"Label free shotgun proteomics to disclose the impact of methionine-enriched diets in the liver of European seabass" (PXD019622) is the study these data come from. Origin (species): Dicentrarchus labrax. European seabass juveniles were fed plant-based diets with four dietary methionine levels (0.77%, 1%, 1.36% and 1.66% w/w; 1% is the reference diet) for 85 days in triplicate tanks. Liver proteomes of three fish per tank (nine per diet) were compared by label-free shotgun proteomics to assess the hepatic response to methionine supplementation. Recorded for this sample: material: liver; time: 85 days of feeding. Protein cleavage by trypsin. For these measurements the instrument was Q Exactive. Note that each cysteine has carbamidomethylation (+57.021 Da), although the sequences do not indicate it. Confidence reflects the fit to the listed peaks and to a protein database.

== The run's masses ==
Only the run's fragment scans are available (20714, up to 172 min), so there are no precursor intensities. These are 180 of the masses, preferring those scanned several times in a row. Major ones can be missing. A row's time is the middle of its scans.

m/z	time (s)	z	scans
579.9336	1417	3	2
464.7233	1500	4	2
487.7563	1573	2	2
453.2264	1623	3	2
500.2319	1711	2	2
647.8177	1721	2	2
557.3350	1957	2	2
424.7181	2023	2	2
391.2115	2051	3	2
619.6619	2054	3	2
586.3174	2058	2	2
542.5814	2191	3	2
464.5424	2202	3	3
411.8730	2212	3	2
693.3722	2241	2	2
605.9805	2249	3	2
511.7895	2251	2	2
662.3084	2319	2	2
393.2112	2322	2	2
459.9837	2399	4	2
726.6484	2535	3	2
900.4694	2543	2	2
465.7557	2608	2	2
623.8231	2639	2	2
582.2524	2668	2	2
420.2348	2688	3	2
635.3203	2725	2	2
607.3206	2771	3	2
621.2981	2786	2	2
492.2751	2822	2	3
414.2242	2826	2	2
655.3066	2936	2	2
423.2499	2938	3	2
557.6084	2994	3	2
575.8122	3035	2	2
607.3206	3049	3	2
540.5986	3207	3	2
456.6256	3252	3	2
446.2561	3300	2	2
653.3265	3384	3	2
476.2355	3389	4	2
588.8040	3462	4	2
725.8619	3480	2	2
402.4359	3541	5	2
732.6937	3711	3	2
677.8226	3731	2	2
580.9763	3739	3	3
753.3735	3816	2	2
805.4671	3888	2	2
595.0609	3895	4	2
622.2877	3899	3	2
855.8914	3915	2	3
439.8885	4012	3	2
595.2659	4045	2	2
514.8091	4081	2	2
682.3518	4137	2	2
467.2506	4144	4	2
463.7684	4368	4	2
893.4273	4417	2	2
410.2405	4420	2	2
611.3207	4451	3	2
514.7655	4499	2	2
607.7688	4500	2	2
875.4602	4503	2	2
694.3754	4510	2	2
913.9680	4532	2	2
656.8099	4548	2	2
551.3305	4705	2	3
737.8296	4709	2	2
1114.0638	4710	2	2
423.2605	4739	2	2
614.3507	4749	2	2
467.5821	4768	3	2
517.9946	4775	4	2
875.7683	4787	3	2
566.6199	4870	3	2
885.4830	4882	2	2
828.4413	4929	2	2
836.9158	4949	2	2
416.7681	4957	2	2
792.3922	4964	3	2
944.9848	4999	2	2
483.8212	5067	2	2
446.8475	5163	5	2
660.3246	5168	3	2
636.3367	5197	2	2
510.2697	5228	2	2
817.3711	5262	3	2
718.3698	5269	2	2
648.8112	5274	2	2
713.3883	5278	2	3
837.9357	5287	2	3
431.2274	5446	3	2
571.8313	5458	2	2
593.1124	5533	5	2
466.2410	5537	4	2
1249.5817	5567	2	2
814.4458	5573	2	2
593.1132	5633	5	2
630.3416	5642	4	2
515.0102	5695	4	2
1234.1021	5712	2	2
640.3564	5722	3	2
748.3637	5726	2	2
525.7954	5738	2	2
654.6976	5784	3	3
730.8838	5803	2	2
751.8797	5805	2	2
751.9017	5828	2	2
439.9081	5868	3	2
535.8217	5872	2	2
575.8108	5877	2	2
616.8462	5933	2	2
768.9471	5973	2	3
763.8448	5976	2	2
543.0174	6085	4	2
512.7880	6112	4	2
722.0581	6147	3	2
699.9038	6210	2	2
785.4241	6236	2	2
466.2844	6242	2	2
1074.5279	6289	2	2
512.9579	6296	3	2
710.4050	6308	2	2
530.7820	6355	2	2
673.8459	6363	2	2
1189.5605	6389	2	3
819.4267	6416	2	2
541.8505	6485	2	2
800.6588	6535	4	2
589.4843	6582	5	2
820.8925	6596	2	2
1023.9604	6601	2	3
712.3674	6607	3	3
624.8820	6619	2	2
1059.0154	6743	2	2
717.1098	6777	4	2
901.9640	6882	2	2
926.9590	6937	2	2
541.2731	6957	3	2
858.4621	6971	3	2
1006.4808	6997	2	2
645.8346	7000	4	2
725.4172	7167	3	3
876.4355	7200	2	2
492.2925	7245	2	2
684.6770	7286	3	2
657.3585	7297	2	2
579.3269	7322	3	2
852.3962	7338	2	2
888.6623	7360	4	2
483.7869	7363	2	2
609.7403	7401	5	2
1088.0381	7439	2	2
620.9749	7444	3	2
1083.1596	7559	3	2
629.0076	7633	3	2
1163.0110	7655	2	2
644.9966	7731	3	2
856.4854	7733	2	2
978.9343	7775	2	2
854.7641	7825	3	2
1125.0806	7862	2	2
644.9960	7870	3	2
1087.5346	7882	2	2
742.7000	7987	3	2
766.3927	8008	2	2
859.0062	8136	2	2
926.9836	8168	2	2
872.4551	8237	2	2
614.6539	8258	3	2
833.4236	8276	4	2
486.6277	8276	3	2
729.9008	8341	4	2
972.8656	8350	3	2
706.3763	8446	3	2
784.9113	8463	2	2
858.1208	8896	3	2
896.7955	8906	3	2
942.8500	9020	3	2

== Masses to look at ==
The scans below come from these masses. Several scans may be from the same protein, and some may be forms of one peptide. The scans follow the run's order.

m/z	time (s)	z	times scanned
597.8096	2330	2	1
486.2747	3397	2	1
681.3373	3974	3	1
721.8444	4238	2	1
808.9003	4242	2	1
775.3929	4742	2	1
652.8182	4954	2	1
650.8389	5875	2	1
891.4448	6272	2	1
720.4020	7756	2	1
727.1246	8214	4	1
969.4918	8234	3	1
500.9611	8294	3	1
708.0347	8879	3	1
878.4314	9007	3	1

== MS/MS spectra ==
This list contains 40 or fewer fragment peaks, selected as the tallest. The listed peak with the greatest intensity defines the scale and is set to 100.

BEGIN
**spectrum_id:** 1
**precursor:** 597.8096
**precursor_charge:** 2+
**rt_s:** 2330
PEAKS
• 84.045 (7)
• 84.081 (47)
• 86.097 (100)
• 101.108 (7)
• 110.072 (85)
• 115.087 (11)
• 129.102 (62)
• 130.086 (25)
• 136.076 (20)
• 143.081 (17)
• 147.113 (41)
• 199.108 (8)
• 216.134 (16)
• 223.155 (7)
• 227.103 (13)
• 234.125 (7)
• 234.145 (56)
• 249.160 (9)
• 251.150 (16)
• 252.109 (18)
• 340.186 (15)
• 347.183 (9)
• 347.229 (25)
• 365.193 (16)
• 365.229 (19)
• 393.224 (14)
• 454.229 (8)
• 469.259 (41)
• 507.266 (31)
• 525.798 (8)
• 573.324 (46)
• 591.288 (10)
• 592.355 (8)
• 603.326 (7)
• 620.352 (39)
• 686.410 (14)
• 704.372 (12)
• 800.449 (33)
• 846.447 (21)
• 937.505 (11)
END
Explained peaks: none made
Possible sequences: unidentified
Several fragments fit a peptide of similar m/z: AALHNLPEISK, 2+, precursor 596.84. Ions: b2 143.081, y1 147.113, y2 234.145, y3 347.229, b4 393.224, b5 507.266, y5 573.324, b6 620.352, y6 686.410, y7 800.449, b8 846.447, y8 937.505

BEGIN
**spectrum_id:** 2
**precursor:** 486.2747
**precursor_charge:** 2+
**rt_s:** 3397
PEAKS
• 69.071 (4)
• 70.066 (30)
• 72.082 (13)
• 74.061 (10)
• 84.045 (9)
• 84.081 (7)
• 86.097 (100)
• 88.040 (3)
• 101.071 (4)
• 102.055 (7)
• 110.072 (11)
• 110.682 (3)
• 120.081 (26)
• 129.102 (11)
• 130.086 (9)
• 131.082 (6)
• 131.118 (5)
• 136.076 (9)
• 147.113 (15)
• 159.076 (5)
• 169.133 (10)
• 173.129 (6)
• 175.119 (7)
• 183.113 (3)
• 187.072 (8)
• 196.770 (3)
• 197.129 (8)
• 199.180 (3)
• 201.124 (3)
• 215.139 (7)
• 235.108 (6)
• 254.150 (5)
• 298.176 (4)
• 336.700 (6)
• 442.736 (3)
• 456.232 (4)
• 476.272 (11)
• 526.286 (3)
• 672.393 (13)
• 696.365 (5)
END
Explained peaks:
y1 +K: 147.113
y4 +TLD: 476.272
y6 +PV: 672.393
y6²⁺: 336.700
b2 +EG: 187.072
y1-H2O: 129.102
y1-NH3: 130.086
a1: 102.055
a2: 159.076
PV-CO internal: 169.133
VT-CO internal: 173.129
VT-H2O internal: 183.113
PV internal: 197.129
VT internal: 201.124
TL internal: 215.139
PVT internal: 298.176
PVTLD internal: 526.286
P immonium: 70.066
V immonium: 72.082
T immonium: 74.061
E-H2O immonium: 84.045
K-NH3 immonium: 84.081
L/I immonium: 86.097
D immonium: 88.040
Possible sequences:
1. EGIPVTLDK (highly likely)
Protein: RNA transcription, translation and transport factor protein (rtraf, A0A8P4KFZ1)

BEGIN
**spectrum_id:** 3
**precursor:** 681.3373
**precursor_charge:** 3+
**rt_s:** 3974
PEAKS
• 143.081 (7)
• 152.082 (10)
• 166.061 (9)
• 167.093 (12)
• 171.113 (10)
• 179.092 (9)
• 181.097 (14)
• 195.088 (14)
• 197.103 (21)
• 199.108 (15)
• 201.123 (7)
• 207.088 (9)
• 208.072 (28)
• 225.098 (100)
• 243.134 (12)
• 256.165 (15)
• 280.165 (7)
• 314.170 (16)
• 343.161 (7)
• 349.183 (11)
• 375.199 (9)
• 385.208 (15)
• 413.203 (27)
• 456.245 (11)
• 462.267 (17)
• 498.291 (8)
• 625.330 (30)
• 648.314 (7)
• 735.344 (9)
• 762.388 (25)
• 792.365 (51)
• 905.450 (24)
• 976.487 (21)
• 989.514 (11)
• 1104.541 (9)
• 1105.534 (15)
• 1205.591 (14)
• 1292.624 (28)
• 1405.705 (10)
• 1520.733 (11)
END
Explained peaks:
y3 +SSR: 349.183
y4 +L: 462.267
y5 +Y: 625.330
y6 +H: 762.388
y8 +NL: 989.514
y9 +D: 1104.541
y10 +T: 1205.591
y11 +S: 1292.624
y12 +L: 1405.705
y13 +D: 1520.733
b2 +SH: 225.098
b2-H2O: 207.088
a2: 197.103
PT-CO internal: 171.113
PT-H2O internal: 181.097
PT internal: 199.108
TV internal: 201.123
DNL internal: 343.161
PTVD internal: 413.203
Possible sequences:
1. SHPTVDLSTDNLHYLSSR (almost certain)
Protein: Serine protease 59, putative (prss59, A0A8C4GZ37)
Probable co-eluting peptide: AALEALGSCLNNK, 2+, precursor 680.85. Ions: b2 143.081, b3 256.165, y3 375.199, b4 385.208, b5 456.245, y5 648.314, y6 735.344, y7 792.365, y8 905.450, y9 976.487, y10 1105.534

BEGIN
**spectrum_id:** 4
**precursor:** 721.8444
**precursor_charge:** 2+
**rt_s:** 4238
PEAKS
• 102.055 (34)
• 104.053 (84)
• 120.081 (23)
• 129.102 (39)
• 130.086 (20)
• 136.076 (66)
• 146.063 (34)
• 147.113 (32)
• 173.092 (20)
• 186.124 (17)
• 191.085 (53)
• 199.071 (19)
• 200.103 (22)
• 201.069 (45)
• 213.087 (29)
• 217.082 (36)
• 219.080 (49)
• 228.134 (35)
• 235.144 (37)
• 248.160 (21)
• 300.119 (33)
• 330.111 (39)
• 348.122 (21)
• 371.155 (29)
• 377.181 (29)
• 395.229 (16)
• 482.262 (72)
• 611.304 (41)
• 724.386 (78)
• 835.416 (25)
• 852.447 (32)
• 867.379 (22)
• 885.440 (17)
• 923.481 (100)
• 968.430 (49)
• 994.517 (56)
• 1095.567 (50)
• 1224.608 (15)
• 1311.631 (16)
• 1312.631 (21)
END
Explained peaks:
y1 +K: 147.113
y2 +T: 248.160
y3 +F: 395.229
y4 +S: 482.262
y5 +E: 611.304
y6 +L: 724.386
y7 +Q: 852.447
y8 +A: 923.481
y9 +A: 994.517
y10 +T: 1095.567
y11 +E: 1224.608
y12 +S: 1311.631
b2 +MS: 219.080
b3 +E: 348.122
y1-H2O: 129.102
y1-NH3: 130.086
y7-NH3: 835.416
b2-H2O: 201.069
b3-H2O: 330.111
a2: 191.085
TA internal: 173.092
SE-H2O internal: 199.071
AQ internal: 200.103
SE internal: 217.082
E immonium: 102.055
M immonium: 104.053
F immonium: 120.081
y12 isotope: 1312.631
Possible sequences:
1. MSETAAQLESFTK (almost certain)
Protein: Presequence protease, mitochondrial (pitrm1, A0A8C4ICH9)

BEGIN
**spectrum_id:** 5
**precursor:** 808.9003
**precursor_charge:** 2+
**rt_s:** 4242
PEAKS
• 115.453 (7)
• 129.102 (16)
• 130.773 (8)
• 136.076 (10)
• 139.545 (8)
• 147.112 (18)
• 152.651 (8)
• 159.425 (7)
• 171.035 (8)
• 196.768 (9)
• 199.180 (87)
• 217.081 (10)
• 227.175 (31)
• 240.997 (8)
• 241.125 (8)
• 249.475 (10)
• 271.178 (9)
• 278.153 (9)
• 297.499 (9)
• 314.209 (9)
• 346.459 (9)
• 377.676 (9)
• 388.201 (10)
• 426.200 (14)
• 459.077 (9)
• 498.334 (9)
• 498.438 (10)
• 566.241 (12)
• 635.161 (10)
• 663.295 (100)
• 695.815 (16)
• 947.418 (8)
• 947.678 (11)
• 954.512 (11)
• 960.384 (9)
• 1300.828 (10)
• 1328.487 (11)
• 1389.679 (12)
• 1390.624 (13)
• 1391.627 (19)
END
Explained peaks:
y1 +K: 147.112
y2 +M: 278.153
y4 +CQ: 566.241
y5 +P: 663.295
y7 +FH: 947.418
y11: 1390.624
y11²⁺: 695.815
b2 +LI: 227.175
b3 +S: 314.209
b8: 954.512
y1-H2O: 129.102
y3-H2O: 388.201
a2: 199.180
SE internal: 217.081
y11 isotope: 1391.627
Possible sequences:
1. LISELNFHPCQMK (almost certain)
Protein: Presequence protease, mitochondrial (pitrm1, A0A8C4ICH9)

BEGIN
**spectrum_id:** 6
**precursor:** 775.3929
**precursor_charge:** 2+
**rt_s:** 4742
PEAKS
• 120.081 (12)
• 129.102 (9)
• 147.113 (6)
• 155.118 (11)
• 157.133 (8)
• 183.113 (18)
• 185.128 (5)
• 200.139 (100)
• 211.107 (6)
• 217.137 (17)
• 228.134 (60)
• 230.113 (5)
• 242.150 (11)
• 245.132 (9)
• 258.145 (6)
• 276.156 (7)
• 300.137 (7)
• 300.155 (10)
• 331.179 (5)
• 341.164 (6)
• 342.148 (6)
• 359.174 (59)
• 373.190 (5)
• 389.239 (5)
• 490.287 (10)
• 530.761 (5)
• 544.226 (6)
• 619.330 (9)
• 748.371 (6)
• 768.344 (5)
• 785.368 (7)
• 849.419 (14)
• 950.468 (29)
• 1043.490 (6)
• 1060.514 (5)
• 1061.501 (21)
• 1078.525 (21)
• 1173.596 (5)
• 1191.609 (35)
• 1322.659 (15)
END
Explained peaks:
y1 +K: 147.113
y2 +E: 276.156
y3 +I: 389.239
y4 +T: 490.287
y5 +E: 619.330
y6 +E: 748.371
y7 +T: 849.419
y8 +T: 950.468
y9 +Q: 1078.525
y10 +L: 1191.609
y11 +M: 1322.659
b2 +NL: 228.134
b3 +M: 359.174
y1-H2O: 129.102
y2-H2O: 258.145
y9-NH3: 1061.501
y9-H2O²⁺: 530.761
y10-H2O: 1173.596
b2-NH3: 211.107
b3-H2O: 341.164
b3-NH3: 342.148
a2: 200.139
a3: 331.179
LM-CO internal: 217.137
QT internal: 230.113
LQ internal: 242.150
LM internal: 245.132
MLQ internal: 373.190
Possible sequences:
1. NLMLQTTEETIEK (almost certain)
Protein: APOBEC1 complementation factor (a1cf, A0A8P4FYY2)

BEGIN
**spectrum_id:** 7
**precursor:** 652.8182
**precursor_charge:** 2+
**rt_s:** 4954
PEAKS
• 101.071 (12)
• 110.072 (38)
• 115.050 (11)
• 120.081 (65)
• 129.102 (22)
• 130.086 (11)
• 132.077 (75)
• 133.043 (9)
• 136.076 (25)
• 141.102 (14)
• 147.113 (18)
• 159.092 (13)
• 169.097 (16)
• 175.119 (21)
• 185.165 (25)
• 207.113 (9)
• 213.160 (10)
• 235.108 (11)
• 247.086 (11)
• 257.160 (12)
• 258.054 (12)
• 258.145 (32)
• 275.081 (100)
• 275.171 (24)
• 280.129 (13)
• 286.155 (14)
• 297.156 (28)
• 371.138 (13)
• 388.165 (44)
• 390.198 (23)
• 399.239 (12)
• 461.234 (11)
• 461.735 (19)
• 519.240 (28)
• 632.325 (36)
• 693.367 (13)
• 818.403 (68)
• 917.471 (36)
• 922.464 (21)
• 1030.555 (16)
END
Explained peaks:
y1 +K: 147.113
y2 +Q: 275.171
y3 +D: 390.198
y4 +E: 519.240
y5 +L: 632.325
y6 +W: 818.403
y7 +V: 917.471
y8 +I: 1030.555
b2 +NC: 275.081
b3 +I: 388.165
y1-H2O: 129.102
y1-NH3: 130.086
y2-H2O: 257.160
y2-NH3: 258.145
b2-NH3: 258.054
b3-NH3: 371.138
a2: 247.086
IV-CO internal: 185.165
IV internal: 213.160
VW internal: 286.155
IVW internal: 399.239
Q immonium: 101.071
C(cam) immonium: 133.043
W immonium: 159.092
Possible sequences:
1. NCIVWLEDQK (almost certain)
Protein: RNA transcription, translation and transport factor protein (rtraf, A0A8P4KFZ1)

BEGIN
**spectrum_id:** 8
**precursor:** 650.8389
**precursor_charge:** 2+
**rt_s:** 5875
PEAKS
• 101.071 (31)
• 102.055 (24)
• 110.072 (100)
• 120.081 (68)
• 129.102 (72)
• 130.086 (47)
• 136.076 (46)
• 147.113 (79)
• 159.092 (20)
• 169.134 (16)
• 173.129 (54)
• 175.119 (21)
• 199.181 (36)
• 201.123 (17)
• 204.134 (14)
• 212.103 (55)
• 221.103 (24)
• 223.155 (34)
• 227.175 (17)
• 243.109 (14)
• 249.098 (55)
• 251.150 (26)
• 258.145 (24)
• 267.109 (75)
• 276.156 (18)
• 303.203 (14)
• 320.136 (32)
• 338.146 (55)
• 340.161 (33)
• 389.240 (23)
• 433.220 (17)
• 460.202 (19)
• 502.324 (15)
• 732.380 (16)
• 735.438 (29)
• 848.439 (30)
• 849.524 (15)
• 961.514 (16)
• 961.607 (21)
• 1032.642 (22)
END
Explained peaks: none made
Possible sequences: no confident match
Several fragments fit a peptide of similar m/z: EHALLAFTLGVK, 2+, precursor 649.88. Ions: y1 147.113, b2 267.109, y3 303.203, b3 338.146, y7 735.438, y9 961.607, y10 1032.642

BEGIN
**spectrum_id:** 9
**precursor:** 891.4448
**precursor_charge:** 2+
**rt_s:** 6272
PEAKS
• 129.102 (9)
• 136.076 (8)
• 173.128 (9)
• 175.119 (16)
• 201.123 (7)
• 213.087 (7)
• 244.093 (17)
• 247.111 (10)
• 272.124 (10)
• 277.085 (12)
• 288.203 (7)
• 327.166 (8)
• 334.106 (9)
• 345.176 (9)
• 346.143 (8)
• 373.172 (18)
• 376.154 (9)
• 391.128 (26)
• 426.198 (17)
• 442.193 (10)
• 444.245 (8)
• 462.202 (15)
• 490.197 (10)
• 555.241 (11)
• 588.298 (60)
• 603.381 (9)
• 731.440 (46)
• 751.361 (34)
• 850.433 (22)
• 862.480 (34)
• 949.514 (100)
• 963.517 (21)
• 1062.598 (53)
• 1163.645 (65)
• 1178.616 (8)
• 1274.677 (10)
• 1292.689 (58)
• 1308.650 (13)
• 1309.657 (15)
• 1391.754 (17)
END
Explained peaks:
y6: 588.298
y7 +Y: 751.361
y8 +V: 850.433
y9 +I: 963.517
y12 +MDV: 1308.650
b2 +VT: 201.123
b4 +DG: 373.172
y1-H2O: 129.102
a2: 173.128
a4: 345.176
DGV internal: 272.124
PSAA internal: 327.166
VMD internal: 346.143
PSAAD internal: 442.193
Y immonium: 136.076
y12 isotope: 1309.657
Possible sequences:
1. VTDGVMDVIVYPSAADK at M+2 (almost certain)
Protein: APOBEC1 complementation factor (a1cf, A0A8P4FYY2)

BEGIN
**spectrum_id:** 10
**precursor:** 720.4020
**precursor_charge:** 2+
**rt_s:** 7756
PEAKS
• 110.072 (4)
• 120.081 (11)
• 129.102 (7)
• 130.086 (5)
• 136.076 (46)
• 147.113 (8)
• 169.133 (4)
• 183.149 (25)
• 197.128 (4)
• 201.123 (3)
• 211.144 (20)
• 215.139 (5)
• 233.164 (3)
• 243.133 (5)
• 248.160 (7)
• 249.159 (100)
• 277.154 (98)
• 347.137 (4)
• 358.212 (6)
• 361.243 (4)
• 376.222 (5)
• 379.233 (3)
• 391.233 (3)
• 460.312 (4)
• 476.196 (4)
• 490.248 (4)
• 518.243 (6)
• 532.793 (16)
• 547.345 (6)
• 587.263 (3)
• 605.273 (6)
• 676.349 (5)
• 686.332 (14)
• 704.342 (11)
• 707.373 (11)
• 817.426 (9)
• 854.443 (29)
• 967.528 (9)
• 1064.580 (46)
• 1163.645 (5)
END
Explained peaks:
y1 +K: 147.113
y2 +T: 248.160
y3 +I: 361.243
y4 +V: 460.312
y5 +S: 547.345
y6 +C: 707.373
y7 +F: 854.443
y8 +L: 967.528
y9 +P: 1064.580
y9²⁺: 532.793
y10 +V: 1163.645
b2 +LY: 277.154
b3 +V: 376.222
y1-H2O: 129.102
y1-NH3: 130.086
b3-H2O: 358.212
a2: 249.159
VP-CO internal: 169.133
PL-CO internal: 183.149
VP internal: 197.128
PL internal: 211.144
IT internal: 215.139
CSV internal: 347.137
PLFC internal: 518.243
PLFCS internal: 605.273
PLFCSV internal: 704.342
F immonium: 120.081
Y immonium: 136.076
Possible sequences:
1. LYVPLFCSVITK (almost certain)
Protein: Presequence protease, mitochondrial (pitrm1, A0A8C4ICH9)

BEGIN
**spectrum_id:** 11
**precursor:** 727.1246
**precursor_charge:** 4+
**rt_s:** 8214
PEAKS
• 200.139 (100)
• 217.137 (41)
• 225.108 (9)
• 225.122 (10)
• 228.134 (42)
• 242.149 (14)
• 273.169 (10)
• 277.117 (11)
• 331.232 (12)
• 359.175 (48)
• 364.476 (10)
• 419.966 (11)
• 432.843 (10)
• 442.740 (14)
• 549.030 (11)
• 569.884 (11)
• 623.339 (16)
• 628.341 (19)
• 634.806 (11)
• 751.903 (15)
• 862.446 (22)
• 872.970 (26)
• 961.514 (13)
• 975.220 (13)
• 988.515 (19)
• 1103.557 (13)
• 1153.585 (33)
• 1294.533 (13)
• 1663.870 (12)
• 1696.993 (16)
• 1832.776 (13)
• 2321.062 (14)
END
Explained peaks:
y6: 628.341
y11²⁺: 623.339
y13²⁺ +KE: 751.903
y15²⁺ +IE: 872.970
y20²⁺: 1153.585
b2 +NL: 228.134
b3 +M: 359.175
a2: 200.139
LQ internal: 242.149
EF internal: 277.117
Possible sequences:
1. NLMLQTTEETIEKEFNSLRPGAVER (highly likely)
Protein: APOBEC1 complementation factor (a1cf, A0A8P4FYY2)

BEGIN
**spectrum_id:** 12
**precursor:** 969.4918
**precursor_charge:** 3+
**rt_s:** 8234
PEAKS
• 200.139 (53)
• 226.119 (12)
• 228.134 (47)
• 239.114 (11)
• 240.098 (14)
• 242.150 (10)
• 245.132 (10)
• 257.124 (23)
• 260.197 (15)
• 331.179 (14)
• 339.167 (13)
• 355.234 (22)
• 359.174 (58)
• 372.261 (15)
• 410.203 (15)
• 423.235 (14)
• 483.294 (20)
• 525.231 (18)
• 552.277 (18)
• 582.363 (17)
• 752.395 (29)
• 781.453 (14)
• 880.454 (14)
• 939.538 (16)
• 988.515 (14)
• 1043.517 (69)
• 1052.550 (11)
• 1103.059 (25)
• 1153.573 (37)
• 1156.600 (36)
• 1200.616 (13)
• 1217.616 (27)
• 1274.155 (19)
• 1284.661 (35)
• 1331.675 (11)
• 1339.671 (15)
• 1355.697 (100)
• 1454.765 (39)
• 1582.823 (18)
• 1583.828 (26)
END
Explained peaks:
y18²⁺: 1052.550
y19²⁺ +T: 1103.059
y20²⁺ +T: 1153.573
y21²⁺ +Q: 1217.616
y22²⁺ +L: 1274.155
y23²⁺ +M: 1339.671
b2 +NL: 228.134
b3 +M: 359.174
y18-H2O²⁺: 1043.517
a2: 200.139
a3: 331.179
PGA internal: 226.119
Possible sequences:
1. NLMLQTTEETIEKEFNSLRPGAVER at M+1 (highly likely)
Protein: APOBEC1 complementation factor (a1cf, A0A8P4FYY2)

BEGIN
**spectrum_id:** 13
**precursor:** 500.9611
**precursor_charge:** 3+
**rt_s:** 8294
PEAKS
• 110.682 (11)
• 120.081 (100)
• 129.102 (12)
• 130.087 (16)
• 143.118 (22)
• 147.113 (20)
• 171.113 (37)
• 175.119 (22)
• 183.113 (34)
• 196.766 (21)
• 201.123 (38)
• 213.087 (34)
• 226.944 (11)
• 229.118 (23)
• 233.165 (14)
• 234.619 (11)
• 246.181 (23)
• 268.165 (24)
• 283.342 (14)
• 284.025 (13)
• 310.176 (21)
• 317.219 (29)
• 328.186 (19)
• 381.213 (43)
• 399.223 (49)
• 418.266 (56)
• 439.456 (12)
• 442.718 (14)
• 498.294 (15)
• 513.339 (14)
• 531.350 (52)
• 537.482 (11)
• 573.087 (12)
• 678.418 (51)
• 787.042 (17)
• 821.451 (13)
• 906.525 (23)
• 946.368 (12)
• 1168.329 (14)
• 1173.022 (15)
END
Explained peaks:
y1 +K: 147.113
y2 +V: 246.181
y3 +A: 317.219
y4 +T: 418.266
y5 +L: 531.350
y6 +F: 678.418
y8 +DL: 906.525
b2 +EV: 229.118
b3 +V: 328.186
b4 +A: 399.223
b5 +V: 498.294
y1-H2O: 129.102
y1-NH3: 130.087
y5-H2O: 513.339
b3-H2O: 310.176
b4-H2O: 381.213
a2: 201.123
VA-CO internal: 143.118
VA internal: 171.113
PD internal: 213.087
AVP internal: 268.165
F immonium: 120.081
Possible sequences:
1. EVVAVPDLFLTAVK (almost certain)
Protein: Presequence protease, mitochondrial (pitrm1, A0A8C4ICH9)

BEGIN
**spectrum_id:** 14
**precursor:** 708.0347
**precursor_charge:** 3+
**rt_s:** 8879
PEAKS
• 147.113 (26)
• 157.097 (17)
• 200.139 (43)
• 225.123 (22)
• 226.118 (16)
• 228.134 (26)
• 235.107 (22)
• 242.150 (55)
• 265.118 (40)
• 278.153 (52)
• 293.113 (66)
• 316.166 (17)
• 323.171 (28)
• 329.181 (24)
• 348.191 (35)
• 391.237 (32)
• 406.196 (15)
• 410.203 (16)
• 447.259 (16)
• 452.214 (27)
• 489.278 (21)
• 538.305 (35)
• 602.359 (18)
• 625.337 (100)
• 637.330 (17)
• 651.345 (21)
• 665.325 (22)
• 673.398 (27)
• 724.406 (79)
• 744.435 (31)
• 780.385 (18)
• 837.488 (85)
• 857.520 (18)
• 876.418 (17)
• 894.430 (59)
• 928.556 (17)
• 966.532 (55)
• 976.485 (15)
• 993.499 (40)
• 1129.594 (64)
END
Explained peaks:
y1 +K: 147.113
y2 +M: 278.153
y3 +L: 391.237
y4 +F: 538.305
y5 +S: 625.337
y6 +V: 724.406
y7 +L: 837.488
y8 +E: 966.532
y9 +Y: 1129.594
b2 +LQ: 242.150
b3 +S: 329.181
b6 +PPQ: 651.345
b7 +E: 780.385
b9 +GG: 894.430
b10 +V: 993.499
b2-NH3: 225.123
b9-H2O: 876.418
GV internal: 157.097
PQ internal: 226.118
SF internal: 235.107
YE-CO internal: 265.118
YE internal: 293.113
PPQ internal: 323.171
SFL internal: 348.191
YEL internal: 406.196
QSPP internal: 410.203
LVSF internal: 447.259
PPQE internal: 452.214
Possible sequences:
1. LQSPPQEGGVYELVSFLMK (almost certain)
Protein: Nipsnap homolog 3A (NIPSNAP3B, A0A8P4KEW4)

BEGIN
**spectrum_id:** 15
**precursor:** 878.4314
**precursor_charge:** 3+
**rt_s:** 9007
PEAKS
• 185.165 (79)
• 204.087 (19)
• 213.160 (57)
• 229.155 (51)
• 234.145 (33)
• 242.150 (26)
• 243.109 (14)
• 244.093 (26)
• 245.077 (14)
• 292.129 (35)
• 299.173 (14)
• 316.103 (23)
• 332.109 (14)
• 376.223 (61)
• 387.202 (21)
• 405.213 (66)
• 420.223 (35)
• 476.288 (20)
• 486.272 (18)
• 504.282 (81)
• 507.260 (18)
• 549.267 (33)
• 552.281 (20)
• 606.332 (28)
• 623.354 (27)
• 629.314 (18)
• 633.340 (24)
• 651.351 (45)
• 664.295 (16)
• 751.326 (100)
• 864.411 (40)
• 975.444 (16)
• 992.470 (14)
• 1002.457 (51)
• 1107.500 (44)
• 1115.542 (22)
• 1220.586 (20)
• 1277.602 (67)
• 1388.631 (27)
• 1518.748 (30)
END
Explained peaks:
y2 +SK: 234.145
y3 +W: 420.223
y4 +E: 549.267
y5 +D: 664.295
y6 +S: 751.326
y7 +I: 864.411
y8 +Q: 992.470
y9 +D: 1107.500
y10 +L: 1220.586
y11 +G: 1277.602
y13 +LQ: 1518.748
b2 +LV: 213.160
b6: 629.314
b9 +MNQ: 1002.457
b10 +I: 1115.542
y8-NH3: 975.444
y12-NH3: 1388.631
a2: 185.165
QI internal: 242.150
NQ internal: 243.109
DQ internal: 244.093
DE internal: 245.077
LQG internal: 299.173
SDE internal: 332.109
Possible sequences:
1. LVTADEMNQILQGLDQISDEWSK (almost certain)
Protein: Argininosuccinate lyase (A0A8C4GDS4)

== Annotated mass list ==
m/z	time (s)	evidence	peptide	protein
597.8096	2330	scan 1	unknown	-
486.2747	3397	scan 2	EGIPVTLDK	rtraf
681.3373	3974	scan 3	SHPTVDLSTDNLHYLSSR	prss59
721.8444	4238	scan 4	MSETAAQLESFTK	pitrm1
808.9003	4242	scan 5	LISELNFHPCQMK	pitrm1
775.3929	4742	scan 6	NLMLQTTEETIEK	a1cf
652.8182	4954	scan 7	NCIVWLEDQK	rtraf
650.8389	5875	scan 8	unknown	-
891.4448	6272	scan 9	VTDGVMDVIVYPSAADK at M+2	a1cf
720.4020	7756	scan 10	LYVPLFCSVITK	pitrm1
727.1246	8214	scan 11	NLMLQTTEETIEKEFNSLRPGAVER	a1cf
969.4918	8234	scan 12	NLMLQTTEETIEKEFNSLRPGAVER at M+1	a1cf
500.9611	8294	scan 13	EVVAVPDLFLTAVK	pitrm1
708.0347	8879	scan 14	LQSPPQEGGVYELVSFLMK	NIPSNAP3B
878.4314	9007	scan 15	LVTADEMNQILQGLDQISDEWSK	Argininosuccinate lyase (A0A8C4GDS4)

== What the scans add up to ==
- Scans 2 and 7: 2 peptides of RNA transcription, translation and transport factor protein (rtraf, A0A8P4KFZ1). These scans cover residues 27-36 and 175-183 of its 242 residues.
- Scans 4, 5, 10 and 13: 4 peptides of Presequence protease, mitochondrial (pitrm1, A0A8C4ICH9). These scans cover residues 51-64, 610-621, 786-798 and 831-843 of its 1025 residues.
- Scans 6, 9, 11 and 12: 3 peptides of APOBEC1 complementation factor (a1cf, A0A8P4FYY2). These scans cover residues 160-176 and 238-262 of its 565 residues.